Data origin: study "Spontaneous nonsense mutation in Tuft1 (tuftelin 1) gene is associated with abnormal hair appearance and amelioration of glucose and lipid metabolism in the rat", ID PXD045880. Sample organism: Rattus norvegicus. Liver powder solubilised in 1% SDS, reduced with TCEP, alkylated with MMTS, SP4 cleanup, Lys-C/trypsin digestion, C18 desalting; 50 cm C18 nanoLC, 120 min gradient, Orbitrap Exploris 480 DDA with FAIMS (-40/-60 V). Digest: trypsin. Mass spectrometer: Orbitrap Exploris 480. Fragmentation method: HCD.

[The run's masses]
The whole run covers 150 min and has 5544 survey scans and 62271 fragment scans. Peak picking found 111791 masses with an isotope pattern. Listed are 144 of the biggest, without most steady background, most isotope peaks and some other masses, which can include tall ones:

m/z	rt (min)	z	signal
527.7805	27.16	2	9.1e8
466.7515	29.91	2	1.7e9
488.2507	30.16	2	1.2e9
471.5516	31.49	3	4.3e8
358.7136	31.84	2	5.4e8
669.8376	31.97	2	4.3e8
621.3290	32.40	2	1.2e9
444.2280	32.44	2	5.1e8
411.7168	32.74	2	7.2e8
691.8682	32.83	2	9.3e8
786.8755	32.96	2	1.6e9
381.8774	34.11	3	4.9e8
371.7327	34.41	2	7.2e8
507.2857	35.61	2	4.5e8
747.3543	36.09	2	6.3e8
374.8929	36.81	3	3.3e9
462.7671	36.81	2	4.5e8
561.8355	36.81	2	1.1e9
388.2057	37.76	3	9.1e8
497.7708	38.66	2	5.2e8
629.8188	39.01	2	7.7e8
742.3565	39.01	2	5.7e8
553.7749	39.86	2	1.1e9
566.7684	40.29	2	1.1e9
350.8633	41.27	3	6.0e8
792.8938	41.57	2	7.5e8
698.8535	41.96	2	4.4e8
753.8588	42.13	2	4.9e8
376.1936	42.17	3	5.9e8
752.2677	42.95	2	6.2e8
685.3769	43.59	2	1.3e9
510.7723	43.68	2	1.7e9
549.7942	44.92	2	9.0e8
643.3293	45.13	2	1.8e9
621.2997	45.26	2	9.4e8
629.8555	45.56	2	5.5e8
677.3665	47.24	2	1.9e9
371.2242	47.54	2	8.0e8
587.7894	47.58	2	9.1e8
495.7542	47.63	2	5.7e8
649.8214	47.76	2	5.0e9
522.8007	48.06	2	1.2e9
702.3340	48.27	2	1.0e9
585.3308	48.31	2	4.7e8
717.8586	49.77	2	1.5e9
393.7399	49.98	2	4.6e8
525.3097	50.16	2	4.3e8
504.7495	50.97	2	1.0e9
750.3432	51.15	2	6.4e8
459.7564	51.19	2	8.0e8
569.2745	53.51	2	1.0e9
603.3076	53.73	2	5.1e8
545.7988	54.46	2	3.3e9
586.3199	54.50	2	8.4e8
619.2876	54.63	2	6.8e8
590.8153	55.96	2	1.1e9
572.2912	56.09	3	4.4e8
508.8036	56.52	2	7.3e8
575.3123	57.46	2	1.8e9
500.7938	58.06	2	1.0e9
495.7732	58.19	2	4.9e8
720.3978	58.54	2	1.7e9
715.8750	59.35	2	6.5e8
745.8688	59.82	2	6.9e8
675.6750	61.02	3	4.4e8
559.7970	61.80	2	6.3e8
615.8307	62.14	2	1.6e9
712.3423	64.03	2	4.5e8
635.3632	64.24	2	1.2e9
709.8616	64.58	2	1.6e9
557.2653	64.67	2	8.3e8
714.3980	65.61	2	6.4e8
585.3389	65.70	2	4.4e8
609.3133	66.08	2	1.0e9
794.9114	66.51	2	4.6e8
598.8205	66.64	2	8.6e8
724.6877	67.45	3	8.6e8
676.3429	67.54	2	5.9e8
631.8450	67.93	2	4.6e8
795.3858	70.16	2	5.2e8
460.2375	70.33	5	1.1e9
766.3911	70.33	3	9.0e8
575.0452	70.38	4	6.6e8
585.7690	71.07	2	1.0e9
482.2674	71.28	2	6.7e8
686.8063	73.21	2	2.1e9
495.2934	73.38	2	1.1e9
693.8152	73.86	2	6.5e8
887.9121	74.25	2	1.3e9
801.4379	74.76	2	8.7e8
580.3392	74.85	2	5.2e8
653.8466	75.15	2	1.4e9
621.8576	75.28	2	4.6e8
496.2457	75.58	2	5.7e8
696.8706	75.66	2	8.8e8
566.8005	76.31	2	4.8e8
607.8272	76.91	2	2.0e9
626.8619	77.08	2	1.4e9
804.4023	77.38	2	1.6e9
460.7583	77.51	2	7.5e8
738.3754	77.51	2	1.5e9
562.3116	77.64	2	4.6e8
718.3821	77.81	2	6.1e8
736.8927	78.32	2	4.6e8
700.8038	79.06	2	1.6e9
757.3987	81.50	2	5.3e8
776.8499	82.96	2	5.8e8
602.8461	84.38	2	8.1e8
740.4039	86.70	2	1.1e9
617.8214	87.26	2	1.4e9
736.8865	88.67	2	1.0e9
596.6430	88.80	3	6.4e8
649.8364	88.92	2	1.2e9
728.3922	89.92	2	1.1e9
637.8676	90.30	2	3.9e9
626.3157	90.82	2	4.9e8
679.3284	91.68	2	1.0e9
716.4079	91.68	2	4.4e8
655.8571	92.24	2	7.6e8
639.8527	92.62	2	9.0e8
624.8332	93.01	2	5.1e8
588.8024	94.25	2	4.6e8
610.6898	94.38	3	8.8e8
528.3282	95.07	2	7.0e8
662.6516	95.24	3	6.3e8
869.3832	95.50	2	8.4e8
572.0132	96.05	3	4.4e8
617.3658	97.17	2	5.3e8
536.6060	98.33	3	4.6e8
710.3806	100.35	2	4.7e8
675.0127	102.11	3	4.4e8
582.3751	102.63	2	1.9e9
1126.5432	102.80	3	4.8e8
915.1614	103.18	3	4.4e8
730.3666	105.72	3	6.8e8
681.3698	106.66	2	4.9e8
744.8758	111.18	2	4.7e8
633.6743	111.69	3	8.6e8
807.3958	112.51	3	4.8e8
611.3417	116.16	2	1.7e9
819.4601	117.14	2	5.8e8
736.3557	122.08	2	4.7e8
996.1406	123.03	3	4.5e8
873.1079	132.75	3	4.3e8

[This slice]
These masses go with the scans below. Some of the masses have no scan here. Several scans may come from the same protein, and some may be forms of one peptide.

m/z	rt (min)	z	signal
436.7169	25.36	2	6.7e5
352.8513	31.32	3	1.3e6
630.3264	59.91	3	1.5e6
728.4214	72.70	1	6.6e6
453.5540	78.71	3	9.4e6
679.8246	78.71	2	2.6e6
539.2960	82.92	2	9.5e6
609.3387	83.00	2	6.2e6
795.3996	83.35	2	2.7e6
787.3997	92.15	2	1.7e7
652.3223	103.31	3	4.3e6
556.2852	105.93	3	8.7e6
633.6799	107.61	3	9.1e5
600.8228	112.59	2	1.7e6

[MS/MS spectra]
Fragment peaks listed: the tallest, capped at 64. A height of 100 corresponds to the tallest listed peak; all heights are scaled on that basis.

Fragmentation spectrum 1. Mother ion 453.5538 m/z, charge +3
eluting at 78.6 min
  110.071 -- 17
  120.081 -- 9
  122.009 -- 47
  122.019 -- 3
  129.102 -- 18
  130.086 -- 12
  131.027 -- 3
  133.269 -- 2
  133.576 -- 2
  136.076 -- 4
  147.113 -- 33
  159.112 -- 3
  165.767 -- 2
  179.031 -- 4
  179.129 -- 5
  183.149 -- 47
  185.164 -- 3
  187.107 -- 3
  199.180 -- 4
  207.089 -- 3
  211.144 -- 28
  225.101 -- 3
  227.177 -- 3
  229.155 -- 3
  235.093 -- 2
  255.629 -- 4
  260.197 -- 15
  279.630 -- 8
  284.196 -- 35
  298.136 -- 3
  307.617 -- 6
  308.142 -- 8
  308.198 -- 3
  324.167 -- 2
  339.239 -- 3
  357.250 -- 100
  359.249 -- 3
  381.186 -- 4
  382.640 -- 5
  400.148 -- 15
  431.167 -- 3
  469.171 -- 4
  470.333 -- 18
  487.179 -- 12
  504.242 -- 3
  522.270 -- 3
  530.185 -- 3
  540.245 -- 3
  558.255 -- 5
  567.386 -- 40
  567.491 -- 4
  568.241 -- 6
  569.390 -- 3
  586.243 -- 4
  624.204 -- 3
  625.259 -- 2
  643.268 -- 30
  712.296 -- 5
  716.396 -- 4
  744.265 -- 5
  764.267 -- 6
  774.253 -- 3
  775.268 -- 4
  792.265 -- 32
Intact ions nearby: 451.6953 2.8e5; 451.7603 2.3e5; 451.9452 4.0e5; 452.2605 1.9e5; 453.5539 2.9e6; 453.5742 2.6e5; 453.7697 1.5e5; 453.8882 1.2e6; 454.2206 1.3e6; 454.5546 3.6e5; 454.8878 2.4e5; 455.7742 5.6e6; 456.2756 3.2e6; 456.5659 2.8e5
Interpreted peaks:
mz,ion
147.113,y1 +K
260.197,y2 +L
357.250,y3 +P
179.129,y3++
470.333,y4 +L
567.386,y5 +P
284.196,y5++
400.148,b3 +C(mmts)LH
487.179,b4 +S
586.243,b5 +V
643.268,b6 +G
792.265,b7 +C(mmts)
129.102,y1-H2O
130.086,y1-NH3
339.239,y3-H2O
469.171,b4-H2O
568.241,b5-H2O
625.259,b6-H2O
774.253,b7-H2O
122.009,a1
235.093,a2
558.255,a5
764.267,a7
159.112,int. SV-CO
183.149,int. PL-CO
187.107,int. SV
211.144,int. PL
308.198,int. PLP
324.167,int. HSV
381.186,int. HSVG
110.071,Imm-H
Candidate: C(mmts)LHSVGC(mmts)PLPLK (confident, 99%)

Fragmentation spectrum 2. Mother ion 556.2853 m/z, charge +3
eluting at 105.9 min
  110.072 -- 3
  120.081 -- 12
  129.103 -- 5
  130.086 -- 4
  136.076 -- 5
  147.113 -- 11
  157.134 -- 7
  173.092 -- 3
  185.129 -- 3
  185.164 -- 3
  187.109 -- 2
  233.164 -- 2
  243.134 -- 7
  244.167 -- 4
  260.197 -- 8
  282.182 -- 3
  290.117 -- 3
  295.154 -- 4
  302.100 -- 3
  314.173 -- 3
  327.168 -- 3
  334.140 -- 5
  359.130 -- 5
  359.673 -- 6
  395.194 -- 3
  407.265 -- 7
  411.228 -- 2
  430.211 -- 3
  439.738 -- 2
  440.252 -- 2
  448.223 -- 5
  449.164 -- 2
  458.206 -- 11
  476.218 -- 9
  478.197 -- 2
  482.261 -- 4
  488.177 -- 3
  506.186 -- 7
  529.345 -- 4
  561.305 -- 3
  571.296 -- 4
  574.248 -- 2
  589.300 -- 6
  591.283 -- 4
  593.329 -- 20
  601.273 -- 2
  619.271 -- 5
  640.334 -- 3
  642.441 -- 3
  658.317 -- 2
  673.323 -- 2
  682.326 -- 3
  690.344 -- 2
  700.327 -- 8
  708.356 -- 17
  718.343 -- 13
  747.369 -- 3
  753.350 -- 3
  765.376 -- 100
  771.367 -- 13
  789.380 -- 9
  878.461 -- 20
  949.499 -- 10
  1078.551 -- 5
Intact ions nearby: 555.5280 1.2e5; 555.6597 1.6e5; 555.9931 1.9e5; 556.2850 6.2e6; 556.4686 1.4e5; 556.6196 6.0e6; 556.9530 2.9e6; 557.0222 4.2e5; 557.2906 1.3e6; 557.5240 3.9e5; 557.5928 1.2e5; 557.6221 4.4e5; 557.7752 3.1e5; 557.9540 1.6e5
Interpreted peaks:
mz,ion
147.113,y1 +K
260.197,y2 +I
407.265,y3 +F
593.329,y5 +GE
708.356,y6 +D
765.376,y7 +G
878.461,y8 +L
439.738,y8++
949.499,y9 +A
290.117,b3 +MGT
476.218,b5 +SV
589.300,b6 +L
718.343,b7 +E
789.380,b8 +A
129.103,y1-H2O
130.086,y1-NH3
690.344,y6-H2O
747.369,y7-H2O
458.206,b5-H2O
571.296,b6-H2O
700.327,b7-H2O
771.367,b8-H2O
448.223,a5
561.305,a6
157.134,int. AL-CO
185.129,int. AL
187.109,int. SV
243.134,int. LE
302.100,int. DGE
314.173,int. LEA
334.140,int. GEF
449.164,int. DGEF
120.081,Imm-F
Candidate: MGTSVLEALGDGEFIK (confident, 99%)

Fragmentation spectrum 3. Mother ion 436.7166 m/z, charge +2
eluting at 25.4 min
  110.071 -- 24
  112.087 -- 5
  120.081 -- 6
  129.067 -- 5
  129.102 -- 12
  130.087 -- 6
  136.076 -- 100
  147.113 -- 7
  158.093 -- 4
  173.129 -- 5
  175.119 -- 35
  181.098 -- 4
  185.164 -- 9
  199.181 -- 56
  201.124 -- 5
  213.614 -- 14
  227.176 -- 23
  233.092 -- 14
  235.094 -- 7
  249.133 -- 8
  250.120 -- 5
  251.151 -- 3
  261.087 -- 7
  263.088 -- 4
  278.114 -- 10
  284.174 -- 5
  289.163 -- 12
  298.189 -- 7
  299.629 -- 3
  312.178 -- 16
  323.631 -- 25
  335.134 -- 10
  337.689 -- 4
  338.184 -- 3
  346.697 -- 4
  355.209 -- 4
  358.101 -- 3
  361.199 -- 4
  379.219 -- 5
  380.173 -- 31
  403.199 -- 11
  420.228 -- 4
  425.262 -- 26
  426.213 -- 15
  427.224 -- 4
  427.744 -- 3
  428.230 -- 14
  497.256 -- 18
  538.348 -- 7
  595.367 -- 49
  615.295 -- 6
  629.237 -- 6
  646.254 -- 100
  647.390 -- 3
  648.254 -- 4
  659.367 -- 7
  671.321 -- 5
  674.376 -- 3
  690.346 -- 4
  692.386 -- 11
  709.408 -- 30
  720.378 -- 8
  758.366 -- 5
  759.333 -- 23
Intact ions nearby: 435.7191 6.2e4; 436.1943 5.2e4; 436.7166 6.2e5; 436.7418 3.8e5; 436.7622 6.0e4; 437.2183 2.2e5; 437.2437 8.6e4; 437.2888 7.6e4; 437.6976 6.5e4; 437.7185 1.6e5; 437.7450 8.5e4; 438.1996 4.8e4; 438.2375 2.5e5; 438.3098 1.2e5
Interpreted peaks:
mz,ion
175.119,y1 +R
289.163,y3 +GG
213.614,y4++ +H
497.256,y5 +A
249.133,y5++
646.254,y6 +C(mmts)
323.631,y6++
759.333,y7 +L
380.173,y7++
227.176,b2 +IL
158.093,y1-NH3
199.181,a2
235.094,int. LC(mmts)-CO
263.088,int. LC(mmts)
358.101,int. C(mmts)AH
110.071,Imm-H
112.087,Imm-R-NH3
Candidate: ILC(mmts)AHGGR (confident, 99%)
Likely interfering peptide: YNGLIHR [z=2] - b2 278.114, y2 312.178, b3 335.134, y3 425.262, y4 538.348, y5 595.367, y6 709.408

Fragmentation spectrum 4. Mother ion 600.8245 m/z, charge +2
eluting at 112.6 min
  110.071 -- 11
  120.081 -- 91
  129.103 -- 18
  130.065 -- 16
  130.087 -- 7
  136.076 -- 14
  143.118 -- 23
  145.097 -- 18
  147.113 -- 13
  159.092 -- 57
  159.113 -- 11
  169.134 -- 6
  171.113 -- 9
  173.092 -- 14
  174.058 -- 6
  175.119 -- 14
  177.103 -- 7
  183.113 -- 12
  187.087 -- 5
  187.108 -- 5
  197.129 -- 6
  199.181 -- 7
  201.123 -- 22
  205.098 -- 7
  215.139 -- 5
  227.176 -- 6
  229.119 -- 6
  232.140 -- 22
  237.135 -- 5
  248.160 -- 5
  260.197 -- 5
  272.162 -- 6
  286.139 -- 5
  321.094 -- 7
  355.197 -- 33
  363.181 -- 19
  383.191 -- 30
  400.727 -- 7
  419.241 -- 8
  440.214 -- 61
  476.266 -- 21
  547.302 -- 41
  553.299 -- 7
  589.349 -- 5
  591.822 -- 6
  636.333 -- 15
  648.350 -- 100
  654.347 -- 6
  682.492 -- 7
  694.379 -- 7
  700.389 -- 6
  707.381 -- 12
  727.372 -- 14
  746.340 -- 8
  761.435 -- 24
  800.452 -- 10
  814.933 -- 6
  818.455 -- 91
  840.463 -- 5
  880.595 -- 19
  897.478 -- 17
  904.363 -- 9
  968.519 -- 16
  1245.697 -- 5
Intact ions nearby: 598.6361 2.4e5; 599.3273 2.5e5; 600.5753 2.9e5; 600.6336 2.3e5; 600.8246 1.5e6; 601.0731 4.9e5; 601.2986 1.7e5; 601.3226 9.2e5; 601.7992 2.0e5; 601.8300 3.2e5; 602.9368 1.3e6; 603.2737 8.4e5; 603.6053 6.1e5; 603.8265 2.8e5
Interpreted peaks:
mz,ion
175.119,y1 +R
232.140,y2 +G
363.181,y3 +M
476.266,y4 +L
547.302,y5 +A
648.350,y6 +T
761.435,y7 +L
818.455,y8 +G
383.191,b4
440.214,b5 +G
553.299,b6 +L
654.347,b7 +T
800.452,y8-H2O
400.727,y8-H2O++
636.333,b7-H2O
355.197,a4
591.822,precursor-H2O++
143.118,int. GL-CO
145.097,int. TA-CO
171.113,int. GL
173.092,int. TA
197.129,int. LT-H2O
215.139,int. LT
272.162,int. TGL
Candidate: (pyro)-QTGLGLTALMGR (confident, 99%)

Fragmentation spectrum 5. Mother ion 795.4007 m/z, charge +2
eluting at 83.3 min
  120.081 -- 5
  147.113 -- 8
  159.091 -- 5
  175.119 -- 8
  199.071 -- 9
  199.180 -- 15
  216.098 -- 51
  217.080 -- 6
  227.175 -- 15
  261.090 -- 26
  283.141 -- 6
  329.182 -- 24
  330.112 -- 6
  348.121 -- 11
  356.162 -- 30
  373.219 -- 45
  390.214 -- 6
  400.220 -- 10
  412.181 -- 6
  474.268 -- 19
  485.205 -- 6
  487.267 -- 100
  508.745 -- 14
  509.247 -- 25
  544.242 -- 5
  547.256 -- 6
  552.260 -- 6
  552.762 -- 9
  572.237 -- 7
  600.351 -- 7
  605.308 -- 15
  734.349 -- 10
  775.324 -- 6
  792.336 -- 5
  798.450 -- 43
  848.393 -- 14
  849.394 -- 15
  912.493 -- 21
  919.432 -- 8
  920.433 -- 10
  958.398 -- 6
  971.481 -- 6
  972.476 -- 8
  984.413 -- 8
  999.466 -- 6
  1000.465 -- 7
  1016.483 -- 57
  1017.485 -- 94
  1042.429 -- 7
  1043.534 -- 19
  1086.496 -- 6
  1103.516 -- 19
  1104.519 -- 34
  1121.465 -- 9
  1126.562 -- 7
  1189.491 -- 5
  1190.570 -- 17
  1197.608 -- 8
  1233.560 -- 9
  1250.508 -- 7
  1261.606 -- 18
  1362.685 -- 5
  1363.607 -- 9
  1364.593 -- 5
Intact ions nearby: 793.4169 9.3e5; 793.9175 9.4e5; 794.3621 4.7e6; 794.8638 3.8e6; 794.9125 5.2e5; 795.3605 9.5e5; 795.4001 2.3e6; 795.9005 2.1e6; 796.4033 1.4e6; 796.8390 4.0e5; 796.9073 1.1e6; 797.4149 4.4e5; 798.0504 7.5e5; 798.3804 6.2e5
Interpreted peaks:
mz,ion
147.113,y1 +K
390.214,y3 +GW
487.267,y4 +P
600.351,y5 +L
798.450,y7 +PT
912.493,y8 +N
1043.534,y9 +M
1190.570,y10 +M(ox)
1261.606,y11 +A
216.098,b2 +TN
329.182,b3 +L
400.220,b4 +A
547.256,b5 +M(ox)
792.336,b7 +MN
1103.516,b10 +PTL
1197.608,y11-CH4SO
199.071,b2-NH3
1086.496,b10-NH3
159.091,Imm-W
Candidate: TNLAM(ox)MNPTLPGWK (confident, 99%)

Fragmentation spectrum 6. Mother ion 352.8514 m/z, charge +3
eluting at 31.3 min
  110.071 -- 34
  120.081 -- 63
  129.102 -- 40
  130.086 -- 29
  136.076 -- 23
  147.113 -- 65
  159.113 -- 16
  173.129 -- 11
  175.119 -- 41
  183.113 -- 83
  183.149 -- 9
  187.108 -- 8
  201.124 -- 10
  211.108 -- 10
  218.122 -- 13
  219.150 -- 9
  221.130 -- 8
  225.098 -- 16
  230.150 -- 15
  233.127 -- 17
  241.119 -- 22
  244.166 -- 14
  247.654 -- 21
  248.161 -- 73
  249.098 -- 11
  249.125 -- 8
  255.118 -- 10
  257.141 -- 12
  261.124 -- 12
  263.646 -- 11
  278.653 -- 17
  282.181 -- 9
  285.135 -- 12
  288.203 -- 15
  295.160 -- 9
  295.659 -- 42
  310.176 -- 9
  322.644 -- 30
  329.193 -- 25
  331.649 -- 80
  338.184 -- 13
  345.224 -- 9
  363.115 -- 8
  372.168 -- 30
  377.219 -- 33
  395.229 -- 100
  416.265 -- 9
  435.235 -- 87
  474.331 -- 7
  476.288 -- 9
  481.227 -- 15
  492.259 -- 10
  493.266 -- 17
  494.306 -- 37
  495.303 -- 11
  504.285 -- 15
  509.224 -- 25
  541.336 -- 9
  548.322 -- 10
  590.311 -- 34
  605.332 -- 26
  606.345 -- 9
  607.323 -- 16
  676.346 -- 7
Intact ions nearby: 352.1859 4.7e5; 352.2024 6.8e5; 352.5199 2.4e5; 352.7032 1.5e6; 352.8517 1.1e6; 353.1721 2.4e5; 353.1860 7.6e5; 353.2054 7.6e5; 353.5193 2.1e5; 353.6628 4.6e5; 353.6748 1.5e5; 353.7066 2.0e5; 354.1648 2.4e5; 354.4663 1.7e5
Interpreted peaks:
mz,ion
175.119,y1 +R
338.184,y2 +Y
435.235,y3 +P
218.122,y3++
548.322,y4 +L
225.098,b2 +SH
372.168,b3 +F
509.224,b4 +H
255.118,b4++
110.071,Imm-H
120.081,Imm-F
136.076,Imm-Y
Candidate: SHFHLPYR (confident, 99%)

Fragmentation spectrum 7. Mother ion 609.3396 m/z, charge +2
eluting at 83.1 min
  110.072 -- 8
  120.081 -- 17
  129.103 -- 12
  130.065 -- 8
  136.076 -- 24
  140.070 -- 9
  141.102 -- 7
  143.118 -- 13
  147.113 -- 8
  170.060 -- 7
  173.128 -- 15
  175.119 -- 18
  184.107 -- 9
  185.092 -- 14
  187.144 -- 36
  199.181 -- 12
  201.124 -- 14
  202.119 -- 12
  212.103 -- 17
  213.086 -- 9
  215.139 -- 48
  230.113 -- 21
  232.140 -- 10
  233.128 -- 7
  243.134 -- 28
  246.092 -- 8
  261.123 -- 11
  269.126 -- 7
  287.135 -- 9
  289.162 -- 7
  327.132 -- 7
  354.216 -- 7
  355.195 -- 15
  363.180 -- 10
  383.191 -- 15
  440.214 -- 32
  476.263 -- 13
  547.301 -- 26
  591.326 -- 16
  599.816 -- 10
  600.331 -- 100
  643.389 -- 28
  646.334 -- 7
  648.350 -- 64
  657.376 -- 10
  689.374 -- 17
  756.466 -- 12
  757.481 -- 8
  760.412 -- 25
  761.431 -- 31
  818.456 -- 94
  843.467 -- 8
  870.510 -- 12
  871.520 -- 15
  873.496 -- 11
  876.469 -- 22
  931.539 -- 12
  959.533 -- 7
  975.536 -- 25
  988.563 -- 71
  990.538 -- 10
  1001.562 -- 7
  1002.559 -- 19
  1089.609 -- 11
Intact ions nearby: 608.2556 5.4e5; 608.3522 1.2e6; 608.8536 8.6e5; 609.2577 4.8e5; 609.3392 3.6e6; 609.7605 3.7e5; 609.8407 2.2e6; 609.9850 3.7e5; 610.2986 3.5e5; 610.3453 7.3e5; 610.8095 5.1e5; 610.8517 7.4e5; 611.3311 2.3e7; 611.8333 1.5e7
Against scan 4, the neutral mass is about 17.03 Da heavier. The peaks in common include that scan's y1, y2, y3, y4, y5, y6, y7 and y8.
Interpreted peaks:
mz,ion
175.119,y1 +R
232.140,y2 +G
363.180,y3 +M
476.263,y4 +L
547.301,y5 +A
648.350,y6 +T
761.431,y7 +L
818.456,y8 +G
931.539,y9 +L
988.563,y10 +G
1089.609,y11 +T
230.113,b2 +QT
287.135,b3 +G
212.103,b2-H2O
213.086,b2-NH3
269.126,b3-H2O
383.191,b4-NH3
440.214,b5-NH3
202.119,a2
600.331,precursor-H2O++
187.144,int. LT-CO
215.139,int. LT
Candidate: QTGLGLTALMGR (confident, 99%)

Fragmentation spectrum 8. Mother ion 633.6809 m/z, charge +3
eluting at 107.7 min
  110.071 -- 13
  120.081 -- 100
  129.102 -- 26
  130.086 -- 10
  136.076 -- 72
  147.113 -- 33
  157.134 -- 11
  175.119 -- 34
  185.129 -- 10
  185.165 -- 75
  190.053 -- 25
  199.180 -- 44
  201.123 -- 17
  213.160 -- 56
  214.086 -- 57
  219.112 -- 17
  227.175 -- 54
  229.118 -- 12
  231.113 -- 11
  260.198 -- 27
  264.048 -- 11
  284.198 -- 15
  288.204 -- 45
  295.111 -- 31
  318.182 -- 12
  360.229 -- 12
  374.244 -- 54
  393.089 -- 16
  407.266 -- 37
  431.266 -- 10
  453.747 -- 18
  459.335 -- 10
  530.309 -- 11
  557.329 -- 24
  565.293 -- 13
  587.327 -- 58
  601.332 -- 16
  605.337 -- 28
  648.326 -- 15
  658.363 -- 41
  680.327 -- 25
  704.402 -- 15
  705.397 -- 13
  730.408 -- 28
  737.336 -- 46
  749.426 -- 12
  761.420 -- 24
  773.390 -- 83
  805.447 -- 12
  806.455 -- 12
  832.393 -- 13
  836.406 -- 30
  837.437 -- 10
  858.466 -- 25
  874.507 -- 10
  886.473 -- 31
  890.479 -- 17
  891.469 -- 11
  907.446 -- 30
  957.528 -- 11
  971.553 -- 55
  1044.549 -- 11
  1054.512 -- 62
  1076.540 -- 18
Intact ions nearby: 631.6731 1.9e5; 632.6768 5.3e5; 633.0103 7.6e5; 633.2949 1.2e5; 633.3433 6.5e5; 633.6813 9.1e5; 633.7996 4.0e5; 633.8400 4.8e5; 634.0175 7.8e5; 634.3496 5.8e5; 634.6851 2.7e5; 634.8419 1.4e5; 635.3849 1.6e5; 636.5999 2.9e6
Interpreted peaks:
mz,ion
175.119,y1 +R
288.204,y2 +L
530.309,y4 +NQ
587.327,y5 +G
658.363,y6 +A
773.390,y7 +D
886.473,y8 +L
1044.549,y10 +SA
227.175,b2 +LL
199.180,a2
Candidate: LLILDDATSALDAGNQLR (confident, 99%)

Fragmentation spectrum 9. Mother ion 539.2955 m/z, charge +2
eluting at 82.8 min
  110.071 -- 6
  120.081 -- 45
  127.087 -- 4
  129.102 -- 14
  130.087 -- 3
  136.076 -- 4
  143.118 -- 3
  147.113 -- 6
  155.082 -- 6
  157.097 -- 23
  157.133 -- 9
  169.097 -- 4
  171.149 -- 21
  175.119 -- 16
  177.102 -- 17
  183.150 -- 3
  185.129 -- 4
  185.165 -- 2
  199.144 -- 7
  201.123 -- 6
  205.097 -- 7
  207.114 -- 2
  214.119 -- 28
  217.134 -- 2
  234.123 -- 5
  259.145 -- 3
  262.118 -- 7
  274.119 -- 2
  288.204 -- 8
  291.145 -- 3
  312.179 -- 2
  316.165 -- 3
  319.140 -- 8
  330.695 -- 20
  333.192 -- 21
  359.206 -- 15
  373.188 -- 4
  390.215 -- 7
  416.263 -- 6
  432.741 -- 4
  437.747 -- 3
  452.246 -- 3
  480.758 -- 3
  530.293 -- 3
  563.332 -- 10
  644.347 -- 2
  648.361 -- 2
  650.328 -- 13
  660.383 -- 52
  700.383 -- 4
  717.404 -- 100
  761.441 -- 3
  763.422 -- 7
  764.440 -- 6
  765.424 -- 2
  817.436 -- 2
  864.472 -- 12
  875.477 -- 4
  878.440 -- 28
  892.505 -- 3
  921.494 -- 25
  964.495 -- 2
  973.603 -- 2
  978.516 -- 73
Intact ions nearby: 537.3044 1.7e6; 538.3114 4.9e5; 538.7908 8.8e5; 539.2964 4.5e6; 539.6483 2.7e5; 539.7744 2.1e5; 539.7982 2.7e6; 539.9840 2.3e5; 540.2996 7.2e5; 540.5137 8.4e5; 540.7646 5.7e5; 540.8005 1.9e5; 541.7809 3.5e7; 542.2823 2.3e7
Interpreted peaks:
mz,ion
175.119,y1 +R
288.204,y2 +L
416.263,y3 +Q
563.332,y4 +F
660.383,y5 +P
330.695,y5++
717.404,y6 +G
359.206,y6++
864.472,y7 +F
432.741,y7++
921.494,y8 +G
978.516,y9 +G
157.097,b2 +VG
214.119,b3 +G
700.383,y6-NH3
129.102,a2
530.293,precursor-H2O++
127.087,int. GP-CO
155.082,int. GP
177.102,int. GF-CO
205.097,int. GF
262.118,int. GGF
319.140,int. GGFG
373.188,int. PFQ
120.081,Imm-F
Candidate: VGGFGPFQLR (confident, 99%)

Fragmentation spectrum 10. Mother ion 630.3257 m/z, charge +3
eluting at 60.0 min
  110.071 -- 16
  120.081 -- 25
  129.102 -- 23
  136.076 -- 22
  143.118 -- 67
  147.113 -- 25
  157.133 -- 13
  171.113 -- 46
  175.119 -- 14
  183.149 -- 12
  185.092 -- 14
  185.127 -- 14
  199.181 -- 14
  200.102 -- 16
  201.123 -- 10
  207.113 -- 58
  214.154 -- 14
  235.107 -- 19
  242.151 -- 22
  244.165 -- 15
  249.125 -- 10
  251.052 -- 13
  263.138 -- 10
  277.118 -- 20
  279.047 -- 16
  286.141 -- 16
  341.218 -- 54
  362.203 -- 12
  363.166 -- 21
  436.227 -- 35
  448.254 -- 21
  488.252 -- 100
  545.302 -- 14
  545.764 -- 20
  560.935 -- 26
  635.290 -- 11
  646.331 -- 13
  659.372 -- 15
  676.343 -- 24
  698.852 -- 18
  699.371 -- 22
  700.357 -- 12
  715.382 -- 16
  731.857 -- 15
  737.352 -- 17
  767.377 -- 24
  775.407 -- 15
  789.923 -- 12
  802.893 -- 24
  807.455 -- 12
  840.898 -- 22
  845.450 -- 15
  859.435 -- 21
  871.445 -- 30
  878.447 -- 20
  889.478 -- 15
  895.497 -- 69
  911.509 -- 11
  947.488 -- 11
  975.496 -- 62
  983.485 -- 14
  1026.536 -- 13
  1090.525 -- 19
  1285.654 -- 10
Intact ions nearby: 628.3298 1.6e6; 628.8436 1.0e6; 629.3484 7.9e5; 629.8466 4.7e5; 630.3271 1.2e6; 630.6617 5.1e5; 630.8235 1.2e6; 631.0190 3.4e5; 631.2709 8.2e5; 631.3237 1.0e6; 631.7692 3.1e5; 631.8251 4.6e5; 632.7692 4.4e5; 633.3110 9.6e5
Interpreted peaks:
mz,ion
147.113,y1 +K
362.203,y3 +SQ
699.371,y6 +SHI
895.497,y8 +PV
448.254,y8++
1026.536,y9 +M
1285.654,y12 +AST
235.107,b2 +SF
363.166,b3 +Q
129.102,y1-H2O
698.852,y13-NH3++
207.113,a2
110.071,Imm-H
120.081,Imm-F
Candidate: SFQIQASTMPVSHISQK (confident, 99%)

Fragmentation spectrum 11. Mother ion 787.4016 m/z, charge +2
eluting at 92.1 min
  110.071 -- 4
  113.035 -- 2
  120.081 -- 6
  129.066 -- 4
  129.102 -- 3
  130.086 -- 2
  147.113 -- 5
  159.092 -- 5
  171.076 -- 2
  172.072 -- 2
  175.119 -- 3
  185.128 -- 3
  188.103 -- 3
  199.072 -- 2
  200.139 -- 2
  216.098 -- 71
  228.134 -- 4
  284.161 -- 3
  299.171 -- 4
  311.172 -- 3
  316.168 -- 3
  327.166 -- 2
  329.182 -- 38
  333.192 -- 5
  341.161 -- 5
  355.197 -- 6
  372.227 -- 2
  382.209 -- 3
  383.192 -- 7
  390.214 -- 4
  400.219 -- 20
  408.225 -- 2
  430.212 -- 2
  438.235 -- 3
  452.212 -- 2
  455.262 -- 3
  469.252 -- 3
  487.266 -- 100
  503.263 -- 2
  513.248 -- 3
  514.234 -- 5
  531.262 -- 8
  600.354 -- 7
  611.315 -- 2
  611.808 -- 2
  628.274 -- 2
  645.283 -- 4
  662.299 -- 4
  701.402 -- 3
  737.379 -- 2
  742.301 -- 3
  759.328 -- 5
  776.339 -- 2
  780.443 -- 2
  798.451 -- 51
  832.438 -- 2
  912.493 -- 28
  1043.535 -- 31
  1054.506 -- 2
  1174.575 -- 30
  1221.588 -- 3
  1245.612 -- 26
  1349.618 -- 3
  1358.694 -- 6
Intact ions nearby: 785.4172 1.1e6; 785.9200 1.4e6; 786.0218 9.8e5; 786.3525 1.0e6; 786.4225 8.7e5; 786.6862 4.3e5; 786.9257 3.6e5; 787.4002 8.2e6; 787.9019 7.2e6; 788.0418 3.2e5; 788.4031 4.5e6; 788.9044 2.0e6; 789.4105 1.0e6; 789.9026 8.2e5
Compared with scan 5, this peptide measures about 16.00 Da lighter. Shared peaks include that scan's b4, y1, y3, y4, y5, y7, y8 and y9. Moved by the same mass: scan 5's b5 to 531.262, b7 to 776.339, y10 to 1174.575, y11 to 1245.612.
Interpreted peaks:
mz,ion
147.113,y1 +K
333.192,y2 +W
390.214,y3 +G
487.266,y4 +P
600.354,y5 +L
701.402,y6 +T
798.451,y7 +P
912.493,y8 +N
1043.535,y9 +M
1174.575,y10 +M
1245.612,y11 +A
1358.694,y12 +L
216.098,b2 +TN
329.182,b3 +L
400.219,b4 +A
531.262,b5 +M
662.299,b6 +M
776.339,b7 +N
129.102,y1-H2O
130.086,y1-NH3
316.168,y2-NH3
780.443,y7-H2O
199.072,b2-NH3
311.172,b3-H2O
382.209,b4-H2O
383.192,b4-NH3
513.248,b5-H2O
514.234,b5-NH3
188.103,a2
503.263,a5
185.128,int. LA
200.139,int. NL-CO
228.134,int. NL
299.171,int. NLA
341.161,int. PGW
430.212,int. NLAM
159.092,Imm-W
Candidate: TNLAMMNPTLPGWK (confident, 99%)

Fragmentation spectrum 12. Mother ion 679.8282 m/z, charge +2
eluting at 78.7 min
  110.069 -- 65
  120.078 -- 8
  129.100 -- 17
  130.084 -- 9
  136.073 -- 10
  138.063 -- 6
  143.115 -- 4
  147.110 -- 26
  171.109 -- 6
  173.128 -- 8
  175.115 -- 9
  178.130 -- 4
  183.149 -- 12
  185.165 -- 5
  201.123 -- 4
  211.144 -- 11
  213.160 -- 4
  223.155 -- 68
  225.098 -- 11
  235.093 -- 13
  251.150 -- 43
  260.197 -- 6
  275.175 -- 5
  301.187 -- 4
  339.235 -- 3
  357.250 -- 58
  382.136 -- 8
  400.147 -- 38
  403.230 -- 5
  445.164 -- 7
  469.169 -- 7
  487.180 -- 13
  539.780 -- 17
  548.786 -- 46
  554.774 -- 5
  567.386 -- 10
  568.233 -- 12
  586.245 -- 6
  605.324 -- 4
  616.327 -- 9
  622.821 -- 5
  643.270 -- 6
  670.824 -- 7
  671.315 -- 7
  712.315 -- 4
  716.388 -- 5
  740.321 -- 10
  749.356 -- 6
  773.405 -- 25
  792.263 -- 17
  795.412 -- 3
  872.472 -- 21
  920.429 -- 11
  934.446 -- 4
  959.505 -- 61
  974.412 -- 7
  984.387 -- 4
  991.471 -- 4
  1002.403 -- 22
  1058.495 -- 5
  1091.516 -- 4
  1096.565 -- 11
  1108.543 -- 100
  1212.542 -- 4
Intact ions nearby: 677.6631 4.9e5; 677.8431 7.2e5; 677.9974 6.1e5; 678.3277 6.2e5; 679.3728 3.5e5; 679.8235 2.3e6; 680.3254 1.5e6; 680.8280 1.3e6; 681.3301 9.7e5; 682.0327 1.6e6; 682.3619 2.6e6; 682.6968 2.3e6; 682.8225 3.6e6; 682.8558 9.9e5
Same neutral mass as scan 1, at another charge and at about the same time. Recurring here: scan 1's b3, b4, b5, b6, b7, y2, y3 and y5.
Interpreted peaks:
mz,ion
260.197,y2 +LK
357.250,y3 +P
567.386,y5 +PL
716.388,y6 +C(mmts)
773.405,y7 +G
872.472,y8 +V
959.505,y9 +S
1096.565,y10 +H
548.786,y10++
605.324,y11++ +L
400.147,b3 +C(mmts)LH
487.180,b4 +S
586.245,b5 +V
643.270,b6 +G
792.263,b7 +C(mmts)
445.164,b8++ +P
1002.403,b9 +L
1212.542,b11 +PL
539.780,y10-H2O++
382.136,b3-H2O
469.169,b4-H2O
568.233,b5-H2O
984.387,b9-H2O
235.093,a2
974.412,a9
670.824,precursor-H2O++
671.315,precursor-NH3++
183.149,int. PL-CO
211.144,int. PL
223.155,int. LH-CO
225.098,int. HS
251.150,int. LH
110.069,Imm-H
Candidate: C(mmts)LHSVGC(mmts)PLPLK (confident, 99%)

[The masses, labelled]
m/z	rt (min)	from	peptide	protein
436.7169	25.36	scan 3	ILC(mmts)AHGGR	Zc3hav1
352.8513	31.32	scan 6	SHFHLPYR	Zc3hav1
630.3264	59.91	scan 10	SFQIQASTMPVSHISQK	Vps13a
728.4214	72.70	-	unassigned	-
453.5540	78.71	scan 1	C(mmts)LHSVGC(mmts)PLPLK	Pck1
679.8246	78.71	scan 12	C(mmts)LHSVGC(mmts)PLPLK	Pck1
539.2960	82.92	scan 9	VGGFGPFQLR	Slc22a7
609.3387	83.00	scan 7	QTGLGLTALMGR	Slc22a7
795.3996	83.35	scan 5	TNLAM(ox)MNPTLPGWK	Pck1
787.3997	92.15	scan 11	TNLAMMNPTLPGWK	Pck1
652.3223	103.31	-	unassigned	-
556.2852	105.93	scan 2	MGTSVLEALGDGEFIK	Pck1
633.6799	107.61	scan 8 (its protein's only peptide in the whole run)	LLILDDATSALDAGNQLR	Tap1 (rests on one peptide)
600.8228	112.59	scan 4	(pyro)-QTGLGLTALMGR	Slc22a7

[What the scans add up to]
- Scans 1, 2, 5, 11 and 12: 3 peptides of Phosphoenolpyruvate carboxykinase, cytosolic [GTP] (Pck1, P07379). These scans cover residues 176-203 and 291-304 of its 622 residues.
- Scans 3 and 6: 2 peptides of Zinc finger CCCH-type antiviral protein 1 (Zc3hav1, Q8K3Y6). These scans cover residues 13-20 and 607-614 of its 776 residues.
- Scans 4, 7 and 9: 2 peptides of Solute carrier family 22 member 7 (Slc22a7, Q5RLM2). These scans cover residues 10-19 and 461-472 of its 535 residues.